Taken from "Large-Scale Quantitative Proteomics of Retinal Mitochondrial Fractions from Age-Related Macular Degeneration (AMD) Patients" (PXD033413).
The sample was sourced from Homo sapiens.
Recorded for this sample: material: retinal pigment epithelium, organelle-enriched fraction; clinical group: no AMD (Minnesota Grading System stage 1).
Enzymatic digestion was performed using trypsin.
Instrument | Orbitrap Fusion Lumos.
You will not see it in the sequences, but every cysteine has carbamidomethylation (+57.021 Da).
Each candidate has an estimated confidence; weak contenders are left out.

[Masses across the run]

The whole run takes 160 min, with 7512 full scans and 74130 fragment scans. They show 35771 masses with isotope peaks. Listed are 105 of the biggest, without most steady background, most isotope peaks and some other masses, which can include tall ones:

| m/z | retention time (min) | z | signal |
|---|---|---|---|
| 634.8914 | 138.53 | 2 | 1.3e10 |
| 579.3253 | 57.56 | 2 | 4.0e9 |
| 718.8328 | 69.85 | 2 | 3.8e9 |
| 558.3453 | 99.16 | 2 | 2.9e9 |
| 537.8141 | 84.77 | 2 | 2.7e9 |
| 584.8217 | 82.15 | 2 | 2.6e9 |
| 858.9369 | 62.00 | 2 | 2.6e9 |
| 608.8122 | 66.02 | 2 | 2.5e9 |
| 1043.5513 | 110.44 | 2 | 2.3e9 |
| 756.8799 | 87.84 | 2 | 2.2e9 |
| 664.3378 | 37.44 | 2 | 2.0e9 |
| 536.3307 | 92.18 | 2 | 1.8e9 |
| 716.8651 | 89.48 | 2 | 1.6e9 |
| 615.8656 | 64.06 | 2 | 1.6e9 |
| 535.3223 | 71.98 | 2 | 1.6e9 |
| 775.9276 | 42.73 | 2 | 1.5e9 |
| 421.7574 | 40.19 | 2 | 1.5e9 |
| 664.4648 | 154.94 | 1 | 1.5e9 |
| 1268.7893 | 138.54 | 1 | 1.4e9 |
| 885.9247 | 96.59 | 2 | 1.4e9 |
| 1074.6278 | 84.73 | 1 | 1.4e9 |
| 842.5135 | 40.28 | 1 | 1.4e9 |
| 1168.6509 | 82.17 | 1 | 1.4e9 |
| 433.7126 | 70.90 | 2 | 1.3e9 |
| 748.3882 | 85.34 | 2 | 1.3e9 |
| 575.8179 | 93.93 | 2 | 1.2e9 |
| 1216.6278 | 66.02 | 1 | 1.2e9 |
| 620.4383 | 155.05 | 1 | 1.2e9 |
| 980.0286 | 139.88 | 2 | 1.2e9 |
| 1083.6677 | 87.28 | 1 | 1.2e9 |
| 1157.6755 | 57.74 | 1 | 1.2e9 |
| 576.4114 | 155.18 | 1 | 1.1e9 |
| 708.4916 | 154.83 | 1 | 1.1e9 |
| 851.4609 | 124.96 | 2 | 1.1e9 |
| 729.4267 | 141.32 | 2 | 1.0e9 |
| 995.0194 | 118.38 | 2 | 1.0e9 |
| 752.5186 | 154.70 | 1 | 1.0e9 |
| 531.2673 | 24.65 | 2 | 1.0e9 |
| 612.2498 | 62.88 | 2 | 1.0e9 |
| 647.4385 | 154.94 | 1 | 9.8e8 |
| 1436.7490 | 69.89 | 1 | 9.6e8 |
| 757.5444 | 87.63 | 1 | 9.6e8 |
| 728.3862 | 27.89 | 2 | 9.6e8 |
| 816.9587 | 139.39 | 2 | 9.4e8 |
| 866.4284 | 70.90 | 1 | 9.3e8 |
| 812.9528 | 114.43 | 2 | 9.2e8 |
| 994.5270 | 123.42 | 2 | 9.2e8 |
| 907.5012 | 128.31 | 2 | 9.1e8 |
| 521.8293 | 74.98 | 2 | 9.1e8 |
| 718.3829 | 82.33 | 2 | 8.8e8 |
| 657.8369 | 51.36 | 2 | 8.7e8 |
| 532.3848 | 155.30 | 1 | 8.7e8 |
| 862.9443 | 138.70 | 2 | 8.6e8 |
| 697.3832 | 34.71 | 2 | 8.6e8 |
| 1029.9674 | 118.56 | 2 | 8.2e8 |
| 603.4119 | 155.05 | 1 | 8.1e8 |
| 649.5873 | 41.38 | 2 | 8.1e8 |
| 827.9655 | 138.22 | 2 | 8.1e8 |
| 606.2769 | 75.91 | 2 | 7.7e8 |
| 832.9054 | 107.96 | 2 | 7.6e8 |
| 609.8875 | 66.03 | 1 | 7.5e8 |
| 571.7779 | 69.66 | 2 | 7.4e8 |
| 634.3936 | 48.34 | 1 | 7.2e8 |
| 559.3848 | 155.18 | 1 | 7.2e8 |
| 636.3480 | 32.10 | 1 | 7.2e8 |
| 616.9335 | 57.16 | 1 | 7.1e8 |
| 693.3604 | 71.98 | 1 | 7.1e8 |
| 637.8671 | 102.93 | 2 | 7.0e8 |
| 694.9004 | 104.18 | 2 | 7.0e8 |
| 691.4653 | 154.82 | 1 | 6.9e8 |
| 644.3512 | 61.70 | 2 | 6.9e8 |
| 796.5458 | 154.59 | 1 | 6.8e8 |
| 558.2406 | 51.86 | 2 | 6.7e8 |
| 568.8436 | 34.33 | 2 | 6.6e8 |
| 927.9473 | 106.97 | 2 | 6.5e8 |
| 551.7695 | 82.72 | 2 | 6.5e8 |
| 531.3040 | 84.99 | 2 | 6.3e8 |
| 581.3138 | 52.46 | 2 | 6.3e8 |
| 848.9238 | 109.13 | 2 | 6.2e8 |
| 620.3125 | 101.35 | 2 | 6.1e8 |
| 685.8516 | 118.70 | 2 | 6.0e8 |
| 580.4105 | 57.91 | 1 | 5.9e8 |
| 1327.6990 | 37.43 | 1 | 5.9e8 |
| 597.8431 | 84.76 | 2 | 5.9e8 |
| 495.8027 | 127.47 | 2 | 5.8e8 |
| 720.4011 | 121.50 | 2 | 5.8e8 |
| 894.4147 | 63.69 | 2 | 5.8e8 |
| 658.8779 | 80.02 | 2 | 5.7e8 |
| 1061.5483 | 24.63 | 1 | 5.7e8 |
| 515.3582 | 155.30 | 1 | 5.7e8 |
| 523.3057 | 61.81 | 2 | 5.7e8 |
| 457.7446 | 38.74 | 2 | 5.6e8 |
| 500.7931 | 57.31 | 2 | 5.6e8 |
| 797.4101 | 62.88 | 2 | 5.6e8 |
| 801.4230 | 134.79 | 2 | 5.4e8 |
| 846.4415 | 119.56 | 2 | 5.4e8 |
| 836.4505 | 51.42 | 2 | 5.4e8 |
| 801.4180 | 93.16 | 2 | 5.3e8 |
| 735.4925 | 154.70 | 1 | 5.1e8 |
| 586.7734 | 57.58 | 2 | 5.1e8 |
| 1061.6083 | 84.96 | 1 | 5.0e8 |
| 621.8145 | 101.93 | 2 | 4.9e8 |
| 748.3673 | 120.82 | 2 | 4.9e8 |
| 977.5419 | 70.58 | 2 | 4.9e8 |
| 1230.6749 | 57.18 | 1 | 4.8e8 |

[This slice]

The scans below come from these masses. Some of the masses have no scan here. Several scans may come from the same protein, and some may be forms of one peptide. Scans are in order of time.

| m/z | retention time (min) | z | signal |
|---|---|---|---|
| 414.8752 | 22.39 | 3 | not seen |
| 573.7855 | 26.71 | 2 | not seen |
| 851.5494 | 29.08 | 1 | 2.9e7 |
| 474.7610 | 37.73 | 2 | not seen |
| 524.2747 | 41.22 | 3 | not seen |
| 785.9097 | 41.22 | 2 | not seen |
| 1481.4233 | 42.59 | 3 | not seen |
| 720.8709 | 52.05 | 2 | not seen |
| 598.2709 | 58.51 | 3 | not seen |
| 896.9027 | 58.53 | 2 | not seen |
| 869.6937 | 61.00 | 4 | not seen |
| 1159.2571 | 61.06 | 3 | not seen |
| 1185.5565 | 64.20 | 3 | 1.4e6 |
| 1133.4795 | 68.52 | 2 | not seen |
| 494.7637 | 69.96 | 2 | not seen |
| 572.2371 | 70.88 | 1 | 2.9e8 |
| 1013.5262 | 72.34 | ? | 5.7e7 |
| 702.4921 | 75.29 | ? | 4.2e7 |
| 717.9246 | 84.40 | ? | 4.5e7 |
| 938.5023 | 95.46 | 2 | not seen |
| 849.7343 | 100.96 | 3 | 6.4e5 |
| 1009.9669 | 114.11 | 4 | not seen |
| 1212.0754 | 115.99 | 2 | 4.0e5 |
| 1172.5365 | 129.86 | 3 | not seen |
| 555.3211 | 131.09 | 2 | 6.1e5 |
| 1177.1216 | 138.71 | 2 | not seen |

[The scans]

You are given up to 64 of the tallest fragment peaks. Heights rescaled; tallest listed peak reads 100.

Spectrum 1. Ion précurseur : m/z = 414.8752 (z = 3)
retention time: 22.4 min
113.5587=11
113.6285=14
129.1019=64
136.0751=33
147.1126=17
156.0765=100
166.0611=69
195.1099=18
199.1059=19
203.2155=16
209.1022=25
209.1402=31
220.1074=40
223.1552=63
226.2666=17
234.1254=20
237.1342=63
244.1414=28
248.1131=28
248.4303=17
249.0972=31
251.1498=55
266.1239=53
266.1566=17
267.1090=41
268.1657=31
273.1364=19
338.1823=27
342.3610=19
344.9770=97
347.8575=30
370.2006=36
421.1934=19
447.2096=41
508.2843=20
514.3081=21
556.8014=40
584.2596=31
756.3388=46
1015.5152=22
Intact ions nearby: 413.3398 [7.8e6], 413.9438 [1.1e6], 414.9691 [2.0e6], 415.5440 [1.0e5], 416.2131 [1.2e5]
Fragment matches: 136.0751 [imm(Y)] | 156.0765 [y(1)+] | 209.1402 [a(2)+] | 237.1342 [b(2)+] | 244.1414 [b(4)++] | 266.1239 [y(2)-H2O+] | 267.1090 [y(2)-NH3+] | 421.1934 [y(3)+] | 447.2096 [y(7)++] | 584.2596 [y(4)+] | 756.3388 [y(6)+]
Proposed peptides: {"VHIHATYHQH": "99%"}
From: Basigin (BSG, P35613)

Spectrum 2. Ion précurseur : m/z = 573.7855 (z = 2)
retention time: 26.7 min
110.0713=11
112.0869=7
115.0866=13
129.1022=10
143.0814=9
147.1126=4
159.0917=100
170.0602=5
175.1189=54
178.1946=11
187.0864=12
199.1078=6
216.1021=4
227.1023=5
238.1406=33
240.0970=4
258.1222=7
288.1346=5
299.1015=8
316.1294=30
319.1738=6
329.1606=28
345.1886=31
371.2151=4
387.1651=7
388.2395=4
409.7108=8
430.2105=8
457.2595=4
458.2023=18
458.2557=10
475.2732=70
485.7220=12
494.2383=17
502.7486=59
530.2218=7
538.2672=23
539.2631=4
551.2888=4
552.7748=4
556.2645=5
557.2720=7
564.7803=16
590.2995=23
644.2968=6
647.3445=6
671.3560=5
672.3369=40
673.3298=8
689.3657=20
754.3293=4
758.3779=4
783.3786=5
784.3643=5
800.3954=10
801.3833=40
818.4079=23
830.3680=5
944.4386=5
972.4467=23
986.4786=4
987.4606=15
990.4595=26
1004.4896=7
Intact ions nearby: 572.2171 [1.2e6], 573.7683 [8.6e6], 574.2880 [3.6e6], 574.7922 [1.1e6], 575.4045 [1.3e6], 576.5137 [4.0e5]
Fragment matches: 112.0869 [imm(R-NH3)] | 115.0866 [a(2)+] | 143.0814 [b(2)+] | 159.0917 [imm(W)] | 175.1189 [y(1)+] | 258.1222 [int(AW)] | 288.1346 [int(WE-CO)] | 316.1294 [int(WE)] | 329.1606 [b(3)+] | 345.1886 [y(6)++] | 371.2151 [y(3)-NH3+] | 387.1651 [int(AWE)] | 388.2395 [y(3)+] | 409.7108 [y(7)++] | 430.2105 [a(4)+] | 457.2595 [y(4)-H2O+] | 458.2023 [b(4)+] | 475.2732 [y(4)+] | 494.2383 [y(8)-NH3++] | 502.7486 [y(8)++] | 530.2218 [int(WEVD)] | 538.2672 [y(9)++] | 539.2631 [b(5)-H2O+] | 557.2720 [b(5)+] | 564.7803 [parent-H2O++] | 590.2995 [y(5)+] | 671.3560 [y(6)-H2O+] | 672.3369 [y(6)-NH3+] | 689.3657 [y(6)+] | 800.3954 [y(7)-H2O+] | 801.3833 [y(7)-NH3+] | 818.4079 [y(7)+] | 972.4467 [b(9)+] | 986.4786 [y(8)-H2O+] | 987.4606 [y(8)-NH3+] | 1004.4896 [y(8)+]
Proposed peptides: {"AAWEVDSGRR": "99%"}
From: Medium-chain specific acyl-CoA dehydrogenase, mitochondrial (ACADM, P11310)

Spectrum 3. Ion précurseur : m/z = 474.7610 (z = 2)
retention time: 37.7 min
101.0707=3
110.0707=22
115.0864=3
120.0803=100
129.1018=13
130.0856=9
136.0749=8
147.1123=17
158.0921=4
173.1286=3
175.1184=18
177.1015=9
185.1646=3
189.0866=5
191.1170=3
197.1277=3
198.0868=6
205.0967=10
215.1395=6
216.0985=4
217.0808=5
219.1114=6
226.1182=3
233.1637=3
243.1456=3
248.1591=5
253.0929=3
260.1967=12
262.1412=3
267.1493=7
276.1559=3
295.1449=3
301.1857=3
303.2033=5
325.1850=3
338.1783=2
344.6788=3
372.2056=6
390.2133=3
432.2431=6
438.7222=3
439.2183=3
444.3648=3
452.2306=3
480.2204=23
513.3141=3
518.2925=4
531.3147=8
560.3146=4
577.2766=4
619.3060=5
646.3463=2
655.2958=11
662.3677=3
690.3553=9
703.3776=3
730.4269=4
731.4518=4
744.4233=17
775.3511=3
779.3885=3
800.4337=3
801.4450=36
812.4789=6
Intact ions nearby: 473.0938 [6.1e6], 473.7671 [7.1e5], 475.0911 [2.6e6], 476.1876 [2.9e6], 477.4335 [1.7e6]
Fragment matches: 120.0803 [imm(F)] | 129.1018 [y(1)-H2O+] | 130.0856 [y(1)-NH3+] | 147.1123 [y(1)+] | 177.1015 [a(2)+] | 205.0967 [b(2)+] | 303.2033 [y(3)+] | 432.2431 [y(4)+] | 531.3147 [y(5)+] | 744.4233 [y(8)+] | 801.4450 [y(9)+]
Proposed peptides: {"FGGGVVEGVK": "99%"}
From: Transmembrane and coiled-coil domains protein 2 (TMCC2, O75069)

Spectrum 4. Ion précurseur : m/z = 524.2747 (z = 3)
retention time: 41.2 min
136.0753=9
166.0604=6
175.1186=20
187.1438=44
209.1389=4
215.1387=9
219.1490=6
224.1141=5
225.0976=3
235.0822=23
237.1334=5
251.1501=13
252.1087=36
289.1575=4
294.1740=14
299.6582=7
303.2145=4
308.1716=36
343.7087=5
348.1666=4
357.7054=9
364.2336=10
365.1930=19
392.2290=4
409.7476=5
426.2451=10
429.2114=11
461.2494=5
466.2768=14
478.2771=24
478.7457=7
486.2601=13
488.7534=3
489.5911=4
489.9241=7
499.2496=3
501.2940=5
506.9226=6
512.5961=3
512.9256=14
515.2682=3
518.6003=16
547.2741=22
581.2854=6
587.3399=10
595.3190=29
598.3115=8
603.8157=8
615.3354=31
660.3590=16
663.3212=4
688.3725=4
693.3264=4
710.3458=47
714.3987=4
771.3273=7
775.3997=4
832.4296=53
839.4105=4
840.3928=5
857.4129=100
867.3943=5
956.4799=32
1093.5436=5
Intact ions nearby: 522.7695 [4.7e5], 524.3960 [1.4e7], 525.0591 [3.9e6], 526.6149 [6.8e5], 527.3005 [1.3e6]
Fragment matches: 136.0753 [imm(Y)] | 175.1186 [y(1)+] | 209.1389 [int(HV-CO)] | 224.1141 [a(2)+] | 235.0822 [b(2)-NH3+] | 237.1334 [int(HV)] | 251.1501 [int(HL)] | 252.1087 [b(2)+] | 289.1575 [y(4)-H2O++] | 299.6582 [b(5)-NH3++] | 303.2145 [y(2)+] | 308.1716 [b(5)++] | 348.1666 [b(3)-NH3+] | 357.7054 [b(6)++] | 364.2336 [int(HLL)] | 365.1930 [b(3)+] | 429.2114 [y(6)++] | 461.2494 [b(4)-NH3+] | 466.2768 [y(3)+] | 478.2771 [b(4)+] | 478.7457 [y(7)++] | 486.2601 [y(11)+++] | 488.7534 [b(8)++] | 501.2940 [int(HLLH)] | 518.6003 [parent-NH3+++] | 547.2741 [y(8)++] | 587.3399 [a(5)+] | 595.3190 [y(4)+] | 598.3115 [b(5)-NH3+] | 603.8157 [y(9)++] | 615.3354 [b(5)+] | 660.3590 [y(10)++] | 693.3264 [y(5)-NH3+] | 710.3458 [y(5)+] | 714.3987 [b(6)+] | 839.4105 [y(6)-H2O+] | 840.3928 [y(6)-NH3+] | 857.4129 [y(6)+] | 956.4799 [y(7)+] | 1093.5436 [y(8)+]
Proposed peptides: {"NHLLHVFDEYKR": "99%"}
From: Annexin A4 (ANXA4, P09525)

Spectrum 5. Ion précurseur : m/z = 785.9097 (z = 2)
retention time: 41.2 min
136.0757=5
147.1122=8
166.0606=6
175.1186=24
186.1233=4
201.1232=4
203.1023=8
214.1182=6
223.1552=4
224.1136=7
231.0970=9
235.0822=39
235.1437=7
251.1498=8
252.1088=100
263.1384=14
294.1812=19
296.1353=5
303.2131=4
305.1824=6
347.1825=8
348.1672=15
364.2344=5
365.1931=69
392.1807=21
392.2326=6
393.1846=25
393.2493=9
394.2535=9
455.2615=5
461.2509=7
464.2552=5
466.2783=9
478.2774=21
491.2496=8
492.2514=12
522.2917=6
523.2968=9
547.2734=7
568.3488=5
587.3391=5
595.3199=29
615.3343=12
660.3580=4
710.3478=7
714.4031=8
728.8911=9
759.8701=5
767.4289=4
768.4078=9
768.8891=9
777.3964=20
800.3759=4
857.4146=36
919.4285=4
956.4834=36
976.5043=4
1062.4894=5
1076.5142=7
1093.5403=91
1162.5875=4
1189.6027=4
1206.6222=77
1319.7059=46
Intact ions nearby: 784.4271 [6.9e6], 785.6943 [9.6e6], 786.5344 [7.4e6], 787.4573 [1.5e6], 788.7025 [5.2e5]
The same neutral mass as scan 4, at another charge and at about the same time. The peaks in common include that scan's y(3)+, y(4)+, y(5)+, y(6)+, y(7)+, y(8)+, y(8)++ and y(10)++.
Fragment matches: 136.0757 [imm(Y)] | 175.1186 [y(1)+] | 223.1552 [int(HL-CO)] | 224.1136 [a(2)+] | 235.0822 [b(2)-NH3+] | 251.1498 [int(HL)] | 252.1088 [b(2)+] | 303.2131 [y(2)+] | 347.1825 [b(3)-H2O+] | 348.1672 [b(3)-NH3+] | 364.2344 [int(HLL)] | 365.1931 [b(3)+] | 461.2509 [b(4)-NH3+] | 466.2783 [y(3)+] | 478.2774 [b(4)+] | 547.2734 [y(8)++] | 587.3391 [a(5)+] | 595.3199 [y(4)+] | 615.3343 [b(5)+] | 660.3580 [y(10)++] | 710.3478 [y(5)+] | 714.4031 [b(6)+] | 728.8911 [y(11)++] | 777.3964 [parent-NH3++] | 857.4146 [y(6)+] | 956.4834 [y(7)+] | 976.5043 [b(8)+] | 1076.5142 [y(8)-NH3+] | 1093.5403 [y(8)+] | 1189.6027 [y(9)-NH3+] | 1206.6222 [y(9)+] | 1319.7059 [y(10)+]
Proposed peptides: {"NHLLHVFDEYKR": "99%"}
From: Annexin A4 (ANXA4, P09525)

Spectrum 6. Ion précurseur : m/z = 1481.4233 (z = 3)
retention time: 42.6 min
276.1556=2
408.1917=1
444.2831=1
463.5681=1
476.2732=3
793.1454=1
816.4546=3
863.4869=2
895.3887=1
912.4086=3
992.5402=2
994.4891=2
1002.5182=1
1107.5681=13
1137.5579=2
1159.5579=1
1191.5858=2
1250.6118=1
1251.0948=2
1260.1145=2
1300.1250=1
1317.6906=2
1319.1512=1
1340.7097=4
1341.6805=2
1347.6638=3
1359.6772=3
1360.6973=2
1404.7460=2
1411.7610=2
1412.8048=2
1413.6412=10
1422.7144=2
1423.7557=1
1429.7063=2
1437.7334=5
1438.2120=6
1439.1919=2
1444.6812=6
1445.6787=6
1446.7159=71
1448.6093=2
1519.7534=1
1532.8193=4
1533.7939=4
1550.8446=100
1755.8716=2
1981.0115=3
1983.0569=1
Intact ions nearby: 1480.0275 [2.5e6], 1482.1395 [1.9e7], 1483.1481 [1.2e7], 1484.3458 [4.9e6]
Fragment matches: -
Proposed peptides: no confident match

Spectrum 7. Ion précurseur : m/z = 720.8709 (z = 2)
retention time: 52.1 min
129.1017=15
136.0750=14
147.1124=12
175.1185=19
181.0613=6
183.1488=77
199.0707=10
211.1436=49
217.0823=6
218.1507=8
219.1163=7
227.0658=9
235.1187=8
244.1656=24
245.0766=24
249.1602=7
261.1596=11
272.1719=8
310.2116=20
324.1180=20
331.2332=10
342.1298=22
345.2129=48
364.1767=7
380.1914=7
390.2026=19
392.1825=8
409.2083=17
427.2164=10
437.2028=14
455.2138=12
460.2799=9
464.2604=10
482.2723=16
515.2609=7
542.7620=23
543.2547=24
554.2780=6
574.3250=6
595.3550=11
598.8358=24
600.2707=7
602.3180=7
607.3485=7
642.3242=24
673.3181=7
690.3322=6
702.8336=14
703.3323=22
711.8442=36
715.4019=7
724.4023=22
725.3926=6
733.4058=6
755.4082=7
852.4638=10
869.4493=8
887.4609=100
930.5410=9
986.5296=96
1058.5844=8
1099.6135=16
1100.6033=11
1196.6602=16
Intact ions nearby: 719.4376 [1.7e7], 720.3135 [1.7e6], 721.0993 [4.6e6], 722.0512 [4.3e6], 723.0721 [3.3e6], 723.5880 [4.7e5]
Fragment matches: 129.1017 [y(1)-H2O+] | 136.0750 [imm(Y)] | 147.1124 [y(1)+] | 183.1488 [int(PI-CO)] | 211.1436 [int(PI)] | 217.0823 [a(2)+] | 227.0658 [b(2)-H2O+] | 235.1187 [int(HP)] | 245.0766 [b(2)+] | 310.2116 [int(PIV)] | 324.1180 [b(3)-H2O+] | 342.1298 [b(3)+] | 345.2129 [y(3)+] | 380.1914 [int(EIH)] | 392.1825 [int(VYE)] | 427.2164 [a(4)+] | 437.2028 [b(4)-H2O+] | 455.2138 [b(4)+] | 464.2604 [y(4)-H2O+] | 482.2723 [y(4)+] | 543.2547 [int(YEIH)] | 554.2780 [b(5)+] | 595.3550 [y(5)+] | 598.8358 [y(10)++] | 602.3180 [int(PIVYE)] | 715.4019 [int(PIVYEI)] | 724.4023 [y(6)+] | 869.4493 [y(7)-H2O+] | 887.4609 [y(7)+] | 986.5296 [y(8)+] | 1099.6135 [y(9)+] | 1196.6602 [y(10)+]
Proposed peptides: {"EDPIVYEIHPTK": "99%"}
From: Hepatocyte growth factor receptor (MET, P08581)

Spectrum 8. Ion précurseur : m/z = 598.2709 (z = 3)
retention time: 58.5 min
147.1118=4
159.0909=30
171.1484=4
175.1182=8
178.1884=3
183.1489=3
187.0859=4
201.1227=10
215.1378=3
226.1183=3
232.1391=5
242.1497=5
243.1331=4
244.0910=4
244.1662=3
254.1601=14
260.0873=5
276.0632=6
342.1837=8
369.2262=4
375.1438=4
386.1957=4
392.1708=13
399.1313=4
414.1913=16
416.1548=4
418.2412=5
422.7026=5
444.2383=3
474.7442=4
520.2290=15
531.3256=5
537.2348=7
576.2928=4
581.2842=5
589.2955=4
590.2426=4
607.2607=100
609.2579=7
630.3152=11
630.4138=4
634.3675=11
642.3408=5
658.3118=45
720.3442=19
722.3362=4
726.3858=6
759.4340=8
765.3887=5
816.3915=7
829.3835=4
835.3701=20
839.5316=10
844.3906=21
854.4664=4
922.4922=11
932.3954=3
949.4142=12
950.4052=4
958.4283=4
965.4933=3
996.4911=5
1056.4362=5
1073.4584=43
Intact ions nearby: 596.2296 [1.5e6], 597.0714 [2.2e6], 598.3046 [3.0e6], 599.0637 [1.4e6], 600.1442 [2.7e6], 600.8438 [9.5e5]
Fragment matches: 159.0909 [imm(W)] | 175.1182 [y(1)+] | 201.1227 [int(IS)] | 232.1391 [y(2)+] | 254.1601 [b(2)+] | 375.1438 [y(3)-NH3+] | 386.1957 [a(3)+] | 392.1708 [y(3)+] | 414.1913 [b(3)+] | 416.1548 [int(WND)] | 422.7026 [b(6)++] | 520.2290 [y(4)+] | 537.2348 [b(8)++] | 607.2607 [y(5)+] | 630.3152 [a(5)+] | 658.3118 [b(5)+] | 720.3442 [y(6)+] | 816.3915 [a(6)+] | 835.3701 [y(7)+] | 844.3906 [b(6)+] | 932.3954 [y(8)-NH3+] | 949.4142 [y(8)+] | 958.4283 [b(7)+] | 1056.4362 [b(8)-NH3+] | 1073.4584 [b(8)+]
Proposed peptides: {"RPCPFWNDISQCGR": "99%"}
From: ERO1-like protein alpha (ERO1A, Q96HE7)

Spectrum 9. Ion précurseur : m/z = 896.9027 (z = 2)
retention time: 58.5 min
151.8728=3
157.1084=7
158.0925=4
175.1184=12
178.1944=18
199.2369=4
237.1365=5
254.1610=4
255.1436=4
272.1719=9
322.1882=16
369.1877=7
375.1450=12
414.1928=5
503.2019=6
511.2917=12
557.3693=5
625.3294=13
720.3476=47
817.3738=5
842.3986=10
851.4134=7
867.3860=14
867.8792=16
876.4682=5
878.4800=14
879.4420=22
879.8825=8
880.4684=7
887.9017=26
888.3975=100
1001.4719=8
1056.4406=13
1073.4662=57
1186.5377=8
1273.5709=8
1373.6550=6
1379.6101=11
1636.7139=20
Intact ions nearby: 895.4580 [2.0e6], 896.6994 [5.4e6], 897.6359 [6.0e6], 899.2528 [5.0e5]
Same neutral mass as scan 8, at another charge and at about the same time. Shared peaks include that scan's b(2)+, b(3)+, b(8)+, y(1)+ and y(6)+.
Fragment matches: 157.1084 [y(1)-H2O+] | 158.0925 [y(1)-NH3+] | 175.1184 [y(1)+] | 237.1365 [b(2)-NH3+] | 254.1610 [b(2)+] | 375.1450 [y(3)-NH3+] | 414.1928 [b(3)+] | 503.2019 [y(4)-NH3+] | 720.3476 [y(6)+] | 817.3738 [y(7)-H2O+] | 887.9017 [parent-H2O++] | 888.3975 [parent-NH3++] | 1056.4406 [b(8)-NH3+] | 1073.4662 [b(8)+] | 1186.5377 [b(9)+] | 1273.5709 [b(10)+] | 1379.6101 [y(11)+] | 1636.7139 [y(13)+]
Proposed peptides: {"RPCPFWNDISQCGR": "99%"}
From: ERO1-like protein alpha (ERO1A, Q96HE7)

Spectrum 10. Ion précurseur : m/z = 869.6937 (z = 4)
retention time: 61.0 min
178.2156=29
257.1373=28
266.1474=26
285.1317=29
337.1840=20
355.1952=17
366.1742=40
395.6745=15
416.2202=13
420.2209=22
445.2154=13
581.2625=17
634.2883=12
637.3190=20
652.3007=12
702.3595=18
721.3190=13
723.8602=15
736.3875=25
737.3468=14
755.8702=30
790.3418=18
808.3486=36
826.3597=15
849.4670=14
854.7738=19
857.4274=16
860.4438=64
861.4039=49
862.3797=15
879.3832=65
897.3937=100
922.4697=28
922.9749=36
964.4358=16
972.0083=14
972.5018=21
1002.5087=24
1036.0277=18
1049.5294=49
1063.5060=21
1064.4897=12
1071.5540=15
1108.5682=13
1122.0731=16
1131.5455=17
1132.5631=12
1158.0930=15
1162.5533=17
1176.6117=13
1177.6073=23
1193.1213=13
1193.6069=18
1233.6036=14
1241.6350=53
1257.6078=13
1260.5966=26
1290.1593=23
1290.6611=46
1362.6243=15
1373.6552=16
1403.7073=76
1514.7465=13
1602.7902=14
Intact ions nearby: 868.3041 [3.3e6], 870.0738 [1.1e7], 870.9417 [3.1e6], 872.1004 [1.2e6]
Fragment matches: 266.1474 [int(APP)] | 337.1840 [int(APPA)] | 355.1952 [int(PEK)] | 366.1742 [b(5)+] | 581.2625 [b(8)+] | 634.2883 [b(9)-H2O+] | 652.3007 [b(9)+] | 702.3595 [y(11)++] | 721.3190 [b(10)-H2O+] | 790.3418 [int(PQHYTY)] | 808.3486 [b(11)-H2O+] | 826.3597 [b(11)+] | 857.4274 [y(14)-NH3++] | 860.4438 [y(23)+++] | 879.3832 [b(12)-H2O+] | 897.3937 [b(12)+] | 922.4697 [y(15)++] | 922.9749 [y(15)++ M+1] | 972.0083 [y(16)++] | 972.5018 [y(16)++ M+1] | 1036.0277 [y(17)++] | 1049.5294 [y(8)+] | 1071.5540 [y(18)++] | 1122.0731 [y(19)++] | 1162.5533 [b(15)+] | 1177.6073 [y(9)+] | 1193.1213 [y(21)++] | 1233.6036 [b(16)+] | 1241.6350 [y(22)++] | 1290.1593 [y(23)++] | 1290.6611 [y(23)++ M+1] | 1403.7073 [y(11)+] | 1514.7465 [y(12)-NH3+] | 1602.7902 [y(13)+]
Proposed peptides: {"GPGPGGSAASSAPPAATAQVLQAQPEKPQHYTYLK": "90%"}
From: RING finger protein unkempt homolog (UNK, Q9C0B0)

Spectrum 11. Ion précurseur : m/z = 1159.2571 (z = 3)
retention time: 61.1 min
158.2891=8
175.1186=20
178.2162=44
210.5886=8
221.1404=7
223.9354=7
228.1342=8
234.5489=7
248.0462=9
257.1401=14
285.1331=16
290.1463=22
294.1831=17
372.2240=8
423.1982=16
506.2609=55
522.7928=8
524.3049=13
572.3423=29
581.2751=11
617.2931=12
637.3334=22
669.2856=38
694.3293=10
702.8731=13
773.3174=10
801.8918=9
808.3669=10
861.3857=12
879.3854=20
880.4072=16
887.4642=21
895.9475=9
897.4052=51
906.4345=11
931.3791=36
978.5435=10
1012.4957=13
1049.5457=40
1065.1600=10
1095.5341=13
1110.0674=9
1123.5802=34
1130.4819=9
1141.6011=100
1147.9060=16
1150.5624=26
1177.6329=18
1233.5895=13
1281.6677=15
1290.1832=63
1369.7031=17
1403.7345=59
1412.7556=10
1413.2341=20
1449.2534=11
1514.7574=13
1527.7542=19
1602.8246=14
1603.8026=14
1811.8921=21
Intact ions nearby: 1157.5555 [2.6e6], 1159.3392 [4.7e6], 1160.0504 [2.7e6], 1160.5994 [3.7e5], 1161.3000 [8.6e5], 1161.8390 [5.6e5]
Same neutral mass as scan 10, in a different charge state and at about the same time. Shared peaks include scan 10's b(8)+, b(12)+, b(16)+, y(8)+, y(9)+, y(11)+, y(13)+ and y(23)++.
Fragment matches: 423.1982 [b(6)+] | 524.3049 [y(4)+] | 581.2751 [b(8)+] | 808.3669 [b(11)-H2O+] | 879.3854 [b(12)-H2O+] | 897.4052 [b(12)+] | 1049.5457 [y(8)+] | 1177.6329 [y(9)+] | 1233.5895 [b(16)+] | 1281.6677 [y(23)-NH3++] | 1290.1832 [y(23)++] | 1403.7345 [y(11)+] | 1412.7556 [y(26)++] | 1514.7574 [y(12)-NH3+] | 1602.8246 [y(13)+]
Proposed peptides: {"GPGPGGSAASSAPPAATAQVLQAQPEKPQHYTYLK": "90%"}
From: RING finger protein unkempt homolog (UNK, Q9C0B0)

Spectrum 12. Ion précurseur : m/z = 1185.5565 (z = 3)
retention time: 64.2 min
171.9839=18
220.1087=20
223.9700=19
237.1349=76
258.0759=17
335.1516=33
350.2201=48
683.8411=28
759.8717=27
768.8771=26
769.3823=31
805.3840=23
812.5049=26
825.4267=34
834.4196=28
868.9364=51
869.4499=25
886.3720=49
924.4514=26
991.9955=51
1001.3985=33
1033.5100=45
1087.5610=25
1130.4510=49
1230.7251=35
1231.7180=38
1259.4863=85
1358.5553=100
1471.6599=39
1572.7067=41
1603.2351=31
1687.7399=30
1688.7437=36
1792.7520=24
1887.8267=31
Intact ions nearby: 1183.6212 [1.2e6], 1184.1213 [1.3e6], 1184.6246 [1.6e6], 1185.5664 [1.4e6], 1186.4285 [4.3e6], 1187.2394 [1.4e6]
Fragment matches: 237.1349 [b(2)+] | 335.1516 [y(2)+] | 350.2201 [b(3)+] | 683.8411 [b(12)++] | 768.8771 [b(14)-H2O++] | 769.3823 [b(14)-NH3++] | 825.4267 [b(15)-H2O++] | 834.4196 [b(15)++] | 868.9364 [b(16)-H2O++] | 886.3720 [y(7)+] | 991.9955 [b(18)++] | 1001.3985 [y(8)+] | 1033.5100 [b(19)-H2O++] | 1087.5610 [b(9)+] | 1130.4510 [y(9)+] | 1259.4863 [y(10)+] | 1358.5553 [y(11)+] | 1471.6599 [y(12)+] | 1572.7067 [y(13)+] | 1603.2351 [y(28)++] | 1687.7399 [y(14)+] | 1688.7437 [y(14)+ M+1] | 1887.8267 [y(16)+]
Proposed peptides: {"VHIHATYHQHAASTISIDTLVEEDTGTYECR": "90%"}
From: Basigin (BSG, P35613)

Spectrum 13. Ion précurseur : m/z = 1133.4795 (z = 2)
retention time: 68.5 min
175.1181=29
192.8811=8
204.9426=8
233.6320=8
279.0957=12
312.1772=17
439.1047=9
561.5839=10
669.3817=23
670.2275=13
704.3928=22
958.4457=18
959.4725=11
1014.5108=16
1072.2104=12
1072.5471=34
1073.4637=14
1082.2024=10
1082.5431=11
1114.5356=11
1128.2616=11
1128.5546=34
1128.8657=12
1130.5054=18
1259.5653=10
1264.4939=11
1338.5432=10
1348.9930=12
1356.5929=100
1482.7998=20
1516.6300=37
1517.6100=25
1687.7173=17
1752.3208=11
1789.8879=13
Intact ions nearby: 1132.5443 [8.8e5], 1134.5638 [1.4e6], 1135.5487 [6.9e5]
Fragment matches: 175.1181 [y(1)+] | 279.0957 [b(2)+] | 312.1772 [y(2)+] | 669.3817 [y(5)+] | 958.4457 [y(7)+] | 1073.4637 [y(8)+] | 1130.5054 [y(9)+] | 1259.5653 [y(10)+] | 1356.5929 [y(11)+] | 1516.6300 [y(12)+]
Proposed peptides: {"YDEATGLCPEGDECPFLHR": "99%"}
From: RING finger protein unkempt homolog (UNK, Q9C0B0)

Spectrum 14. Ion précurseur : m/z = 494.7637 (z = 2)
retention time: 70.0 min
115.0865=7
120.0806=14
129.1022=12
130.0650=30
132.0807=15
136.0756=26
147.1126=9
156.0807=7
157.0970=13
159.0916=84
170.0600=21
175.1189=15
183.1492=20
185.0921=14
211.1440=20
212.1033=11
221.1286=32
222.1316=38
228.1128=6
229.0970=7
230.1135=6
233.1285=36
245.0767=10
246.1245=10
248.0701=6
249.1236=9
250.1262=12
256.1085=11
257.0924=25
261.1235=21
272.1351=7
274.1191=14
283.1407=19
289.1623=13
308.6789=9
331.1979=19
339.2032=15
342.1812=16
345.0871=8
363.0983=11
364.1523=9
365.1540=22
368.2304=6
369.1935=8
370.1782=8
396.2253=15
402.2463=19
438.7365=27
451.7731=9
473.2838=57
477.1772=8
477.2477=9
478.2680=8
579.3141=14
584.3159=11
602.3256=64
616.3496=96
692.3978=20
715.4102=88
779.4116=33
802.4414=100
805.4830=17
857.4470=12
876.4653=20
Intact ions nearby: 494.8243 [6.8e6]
Fragment matches: 159.0916 [imm(W)] | 175.1189 [y(1)+] | 246.1245 [a(2)+] | 256.1085 [b(2)-H2O+] | 272.1351 [y(2)-NH3+] | 274.1191 [b(2)+] | 289.1623 [y(2)+] | 369.1935 [b(3)-H2O+] | 402.2463 [y(3)+] | 473.2838 [y(4)+] | 584.3159 [y(5)-H2O+] | 602.3256 [y(5)+] | 715.4102 [y(6)+] | 802.4414 [y(7)+]
Proposed peptides: {"WSLEALNR": "99%"}
From: Rab-like protein 3 (RABL3, Q5HYI8)

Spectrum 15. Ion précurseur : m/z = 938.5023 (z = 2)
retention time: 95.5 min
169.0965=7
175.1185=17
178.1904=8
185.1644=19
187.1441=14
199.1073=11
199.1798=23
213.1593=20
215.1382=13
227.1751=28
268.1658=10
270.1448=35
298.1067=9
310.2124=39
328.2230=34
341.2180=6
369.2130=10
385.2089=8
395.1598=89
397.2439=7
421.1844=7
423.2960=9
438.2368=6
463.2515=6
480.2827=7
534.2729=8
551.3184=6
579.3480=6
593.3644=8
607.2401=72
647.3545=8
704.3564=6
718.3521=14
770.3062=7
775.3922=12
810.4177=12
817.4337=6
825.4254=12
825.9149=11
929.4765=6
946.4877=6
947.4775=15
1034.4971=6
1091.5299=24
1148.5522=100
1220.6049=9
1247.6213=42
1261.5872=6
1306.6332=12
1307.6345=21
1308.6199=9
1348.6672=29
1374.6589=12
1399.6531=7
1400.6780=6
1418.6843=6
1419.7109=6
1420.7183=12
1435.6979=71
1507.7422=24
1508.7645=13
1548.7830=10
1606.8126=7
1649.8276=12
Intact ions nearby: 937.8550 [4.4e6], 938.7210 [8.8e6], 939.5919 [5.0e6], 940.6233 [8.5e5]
Fragment matches: 175.1185 [y(1)+] | 187.1441 [int(LT-CO)] | 199.1798 [a(2)+] | 215.1382 [int(LT)] | 227.1751 [b(2)+] | 310.2124 [b(3)-H2O+] | 328.2230 [b(3)+] | 421.1844 [y(3)+] | 423.2960 [b(4)-H2O+] | 534.2729 [y(4)+] | 647.3545 [y(5)+] | 718.3521 [y(13)++] | 810.4177 [y(6)+] | 825.4254 [y(15)++] | 947.4775 [y(7)+] | 1091.5299 [y(9)+] | 1148.5522 [y(10)+] | 1247.6213 [y(11)+] | 1348.6672 [y(12)+] | 1418.6843 [y(13)-NH3+] | 1435.6979 [y(13)+] | 1548.7830 [y(14)+] | 1649.8276 [y(15)+]
Proposed peptides: {"ILTISTVGGSHYLLMDR": "99%"}
From: UDP-glucuronosyltransferase 3A2 (UGT3A2, Q3SY77)
Likely interfering peptide: TPAVSISCLELSNNLEK/2 at m/z 937.98, with 199.1073 [b(2)+] | 270.1448 [b(3)+] | 369.2130 [b(4)+] | 704.3564 [y(6)+] | 929.4765 [b(9)+] | 946.4877 [y(8)+] | 1306.6332 [y(11)+] | 1419.7109 [y(12)+]

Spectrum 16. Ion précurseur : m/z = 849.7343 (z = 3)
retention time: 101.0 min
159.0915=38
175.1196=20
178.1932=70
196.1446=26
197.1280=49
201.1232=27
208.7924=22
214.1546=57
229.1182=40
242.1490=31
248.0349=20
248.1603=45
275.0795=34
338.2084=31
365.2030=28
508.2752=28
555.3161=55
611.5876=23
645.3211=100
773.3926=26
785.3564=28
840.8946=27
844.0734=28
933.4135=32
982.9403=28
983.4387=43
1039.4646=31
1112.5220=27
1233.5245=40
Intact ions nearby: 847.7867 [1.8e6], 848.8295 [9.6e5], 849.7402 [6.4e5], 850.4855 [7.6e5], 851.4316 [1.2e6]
Fragment matches: 159.0915 [imm(W)] | 201.1232 [int(LS)] | 214.1546 [a(2)+] | 229.1182 [int(ID)] | 242.1490 [b(2)+] | 248.1603 [y(2)+] | 275.0795 [int(NC)] | 338.2084 [b(3)-NH3+] | 645.3211 [y(6)+] | 773.3926 [y(8)+] | 844.0734 [parent-NH3+++] | 933.4135 [y(9)+] | 982.9403 [y(18)++] | 983.4387 [y(18)++ M+1] | 1039.4646 [y(19)++] | 1233.5245 [y(11)+]
Proposed peptides: {"QLIDLGYLSSSHWNCGAPGQDTK": "90%"}
From: Dual serine/threonine and tyrosine protein kinase (DSTYK, Q6XUX3)

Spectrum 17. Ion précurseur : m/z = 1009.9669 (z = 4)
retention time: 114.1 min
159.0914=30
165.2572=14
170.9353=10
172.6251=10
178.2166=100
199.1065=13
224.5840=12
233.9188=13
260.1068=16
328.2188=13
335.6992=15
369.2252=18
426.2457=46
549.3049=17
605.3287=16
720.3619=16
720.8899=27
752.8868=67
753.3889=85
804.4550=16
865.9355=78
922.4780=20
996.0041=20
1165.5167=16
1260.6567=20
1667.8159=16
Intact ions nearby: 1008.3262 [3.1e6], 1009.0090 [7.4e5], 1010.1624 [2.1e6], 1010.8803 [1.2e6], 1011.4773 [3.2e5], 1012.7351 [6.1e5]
Fragment matches: 159.0914 [imm(W)] | 260.1068 [int(CV)] | 369.2252 [y(3)+] | 426.2457 [y(4)+] | 605.3287 [b(5)+] | 720.3619 [b(6)+] | 720.8899 [y(14)-CH4SO++] | 752.8868 [y(14)++] | 753.3889 [y(14)++ M+1] | 804.4550 [y(7)+] | 865.9355 [y(16)++] | 922.4780 [y(17)++] | 996.0041 [y(18)++] | 1165.5167 [b(10)+]
Proposed peptides: {"TEFKVDSDDQWGEYSCVFLPEPM[+15.9949]GTANIQLHGPPR": "90%"}
From: Basigin (BSG, P35613)

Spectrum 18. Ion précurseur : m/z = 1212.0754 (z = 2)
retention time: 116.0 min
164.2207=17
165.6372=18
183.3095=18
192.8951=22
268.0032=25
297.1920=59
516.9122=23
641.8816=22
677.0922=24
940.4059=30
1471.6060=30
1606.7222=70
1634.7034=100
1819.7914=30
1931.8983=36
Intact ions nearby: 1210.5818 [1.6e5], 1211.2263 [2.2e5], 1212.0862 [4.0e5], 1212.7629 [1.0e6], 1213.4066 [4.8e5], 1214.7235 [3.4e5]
Fragment matches: -
Proposed peptides: no peptide assigned

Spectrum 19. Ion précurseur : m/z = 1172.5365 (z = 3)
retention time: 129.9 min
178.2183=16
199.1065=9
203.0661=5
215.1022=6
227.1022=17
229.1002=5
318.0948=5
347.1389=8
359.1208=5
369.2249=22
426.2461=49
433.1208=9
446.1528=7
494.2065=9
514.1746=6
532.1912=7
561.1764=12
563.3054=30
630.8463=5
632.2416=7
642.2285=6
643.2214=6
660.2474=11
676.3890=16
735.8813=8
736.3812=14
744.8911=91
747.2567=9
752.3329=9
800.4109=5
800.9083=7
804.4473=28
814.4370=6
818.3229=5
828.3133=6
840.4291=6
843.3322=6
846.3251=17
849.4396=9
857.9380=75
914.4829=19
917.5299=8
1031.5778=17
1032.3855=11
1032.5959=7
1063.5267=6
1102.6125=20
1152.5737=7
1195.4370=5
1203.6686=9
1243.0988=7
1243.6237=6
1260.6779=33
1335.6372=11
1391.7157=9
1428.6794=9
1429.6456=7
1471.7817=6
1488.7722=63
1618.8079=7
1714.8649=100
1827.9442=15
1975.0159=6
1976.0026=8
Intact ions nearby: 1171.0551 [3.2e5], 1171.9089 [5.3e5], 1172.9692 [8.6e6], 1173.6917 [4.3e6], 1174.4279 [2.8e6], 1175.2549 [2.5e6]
Compared with scan 17, the neutral mass is about 521.25 Da lighter. Shared peaks include that scan's y(3)+, y(4)+ and y(7)+.
Fragment matches: 199.1065 [int(PE-CO)] | 203.0661 [int(DS)] | 215.1022 [b(2)+] | 227.1022 [int(PE)] | 229.1002 [int(PM)] | 318.0948 [int(DSD)] | 347.1389 [int(SCV)] | 359.1208 [int(DDQ)] | 369.2249 [y(3)+] | 426.2461 [y(4)+] | 433.1208 [int(DSDD)] | 446.1528 [int(SDDQ)] | 494.2065 [int(SCVF)] | 514.1746 [b(5)-H2O+] | 532.1912 [b(5)+] | 563.3054 [y(5)+] | 630.8463 [y(12)++] | 642.2285 [b(6)-H2O+] | 643.2214 [b(6)-NH3+] | 660.2474 [b(6)+] | 676.3890 [y(6)+] | 735.8813 [y(14)-H2O++] | 736.3812 [y(14)-NH3++] | 744.8911 [y(14)++] | 800.4109 [y(15)-H2O++] | 800.9083 [y(15)-NH3++] | 804.4473 [y(7)+] | 828.3133 [b(7)-H2O+] | 846.3251 [b(7)+] | 857.9380 [y(16)++] | 914.4829 [y(17)++] | 917.5299 [y(8)+] | 1031.5778 [y(9)+] | 1032.3855 [b(9)+] | 1102.6125 [y(10)+] | 1152.5737 [y(21)-NH3++] | 1203.6686 [y(11)+] | 1260.6779 [y(12)+] | 1335.6372 [y(24)++] | 1391.7157 [y(13)+] | 1428.6794 [y(25)++] | 1488.7722 [y(14)+] | 1714.8649 [y(16)+] | 1827.9442 [y(17)+] | 1975.0159 [y(18)+] | 1976.0026 [y(18)+ M+1]
Proposed peptides: {"VDSDDQWGEYSCVFLPEPMGTANIQLHGPPR": "99%"}
From: Basigin (BSG, P35613)

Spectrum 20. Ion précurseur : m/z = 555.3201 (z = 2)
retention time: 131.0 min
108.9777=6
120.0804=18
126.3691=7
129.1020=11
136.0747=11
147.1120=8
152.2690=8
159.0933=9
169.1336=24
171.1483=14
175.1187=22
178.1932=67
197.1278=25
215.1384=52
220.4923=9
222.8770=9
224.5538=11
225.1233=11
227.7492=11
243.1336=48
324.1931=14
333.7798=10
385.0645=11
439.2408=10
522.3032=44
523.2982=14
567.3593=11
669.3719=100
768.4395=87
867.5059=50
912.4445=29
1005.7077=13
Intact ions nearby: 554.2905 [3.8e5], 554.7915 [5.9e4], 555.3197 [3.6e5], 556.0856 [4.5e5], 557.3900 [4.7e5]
Fragment matches: 120.0804 [imm(F)] | 175.1187 [y(1)+] | 215.1384 [a(2)+] | 225.1233 [b(2)-H2O+] | 243.1336 [b(2)+] | 324.1931 [b(3)-H2O+] | 522.3032 [y(4)+] | 669.3719 [y(5)+] | 768.4395 [y(6)+] | 867.5059 [y(7)+]
Proposed peptides: {"ELVVFFSLR": "99%"}
From: Interphotoreceptor matrix proteoglycan 1 (IMPG1, Q17R60)

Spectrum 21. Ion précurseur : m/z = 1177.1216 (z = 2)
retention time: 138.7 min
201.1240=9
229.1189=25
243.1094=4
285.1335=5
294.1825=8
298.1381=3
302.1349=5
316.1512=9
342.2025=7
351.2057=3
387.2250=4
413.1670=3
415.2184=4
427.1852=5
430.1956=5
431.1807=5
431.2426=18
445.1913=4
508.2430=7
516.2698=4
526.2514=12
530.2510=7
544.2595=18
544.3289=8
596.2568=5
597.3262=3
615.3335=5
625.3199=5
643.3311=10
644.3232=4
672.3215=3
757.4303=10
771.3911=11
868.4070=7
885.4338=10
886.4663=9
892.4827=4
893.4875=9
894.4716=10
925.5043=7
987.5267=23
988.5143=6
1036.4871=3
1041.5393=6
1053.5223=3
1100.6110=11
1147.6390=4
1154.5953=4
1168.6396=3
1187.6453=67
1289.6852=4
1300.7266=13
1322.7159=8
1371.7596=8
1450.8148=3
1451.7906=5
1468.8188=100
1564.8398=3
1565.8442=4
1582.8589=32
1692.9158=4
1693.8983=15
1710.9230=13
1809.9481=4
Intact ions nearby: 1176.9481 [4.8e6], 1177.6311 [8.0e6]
Fragment matches: 201.1240 [a(2)+] | 229.1189 [b(2)+] | 243.1094 [int(QN)] | 285.1335 [int(HF)] | 294.1825 [y(2)+] | 298.1381 [int(LSD-H2O)] | 302.1349 [int(SDV)] | 316.1512 [int(LSD)] | 342.2025 [b(3)+] | 415.2184 [int(LSDV)] | 430.1956 [int(SDVQ)] | 431.2426 [y(3)+] | 445.1913 [int(ELSD)] | 516.2698 [a(5)+] | 526.2514 [b(5)-H2O+] | 544.2595 [b(5)+] | 544.3289 [y(4)+] | 615.3335 [a(6)+] | 625.3199 [b(6)-H2O+] | 643.3311 [b(6)+] | 757.4303 [y(6)+] | 771.3911 [b(7)+] | 868.4070 [b(8)-NH3+] | 885.4338 [b(8)+] | 987.5267 [y(8)+] | 1036.4871 [b(10)-NH3+] | 1053.5223 [b(10)+] | 1100.6110 [y(9)+] | 1187.6453 [y(10)+] | 1300.7266 [y(11)+] | 1371.7596 [y(12)+] | 1450.8148 [y(13)-H2O+] | 1451.7906 [y(13)-NH3+] | 1468.8188 [y(13)+] | 1564.8398 [y(14)-H2O+] | 1565.8442 [y(14)-NH3+] | 1582.8589 [y(14)+] | 1692.9158 [y(15)-H2O+] | 1693.8983 [y(15)-NH3+] | 1710.9230 [y(15)+]
Proposed peptides: {"VELSDVQNPAISITENVLHFK": "99%"}
From: Very-long-chain (3R)-3-hydroxyacyl-CoA dehydratase 3 (HACD3, Q9P035)

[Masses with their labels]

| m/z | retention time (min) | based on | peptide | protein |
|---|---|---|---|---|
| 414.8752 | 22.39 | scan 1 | VHIHATYHQH | BSG |
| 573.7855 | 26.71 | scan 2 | AAWEVDSGRR | ACADM |
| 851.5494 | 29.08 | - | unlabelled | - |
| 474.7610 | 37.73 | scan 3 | FGGGVVEGVK | TMCC2 |
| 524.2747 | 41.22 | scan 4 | NHLLHVFDEYKR | ANXA4 |
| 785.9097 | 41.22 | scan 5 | NHLLHVFDEYKR | ANXA4 |
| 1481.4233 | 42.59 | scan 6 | unlabelled | - |
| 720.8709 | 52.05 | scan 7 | EDPIVYEIHPTK | MET |
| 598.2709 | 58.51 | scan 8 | RPCPFWNDISQCGR | ERO1A |
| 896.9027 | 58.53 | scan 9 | RPCPFWNDISQCGR | ERO1A |
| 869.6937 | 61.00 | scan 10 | GPGPGGSAASSAPPAATAQVLQAQPEKPQHYTYLK | UNK |
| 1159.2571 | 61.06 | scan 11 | GPGPGGSAASSAPPAATAQVLQAQPEKPQHYTYLK | UNK |
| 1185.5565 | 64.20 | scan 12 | VHIHATYHQHAASTISIDTLVEEDTGTYECR | BSG |
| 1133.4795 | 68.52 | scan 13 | YDEATGLCPEGDECPFLHR | UNK |
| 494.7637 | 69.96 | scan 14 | WSLEALNR | RABL3 |
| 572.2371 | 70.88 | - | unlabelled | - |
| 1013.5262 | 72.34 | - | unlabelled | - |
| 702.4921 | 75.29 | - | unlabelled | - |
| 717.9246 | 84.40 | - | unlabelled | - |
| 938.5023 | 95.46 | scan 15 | ILTISTVGGSHYLLMDR | UGT3A2 |
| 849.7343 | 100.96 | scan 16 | QLIDLGYLSSSHWNCGAPGQDTK | DSTYK |
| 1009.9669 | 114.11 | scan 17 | TEFKVDSDDQWGEYSCVFLPEPM[+15.9949]GTANIQLHGPPR | BSG |
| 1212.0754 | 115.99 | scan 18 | unlabelled | - |
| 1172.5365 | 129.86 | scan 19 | VDSDDQWGEYSCVFLPEPMGTANIQLHGPPR | BSG |
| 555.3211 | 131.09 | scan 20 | ELVVFFSLR | IMPG1 |
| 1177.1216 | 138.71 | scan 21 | VELSDVQNPAISITENVLHFK | HACD3 |

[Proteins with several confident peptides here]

- Scans 1, 12, 17 and 19: 4 peptides of Basigin (BSG, P35613). These scans cover residues 79-109 and 188-222 of its 385 residues.
- Scans 10, 11 and 13: 2 peptides of RING finger protein unkempt homolog (UNK, Q9C0B0). These scans cover residues 4-38 and 93-111 of its 810 residues.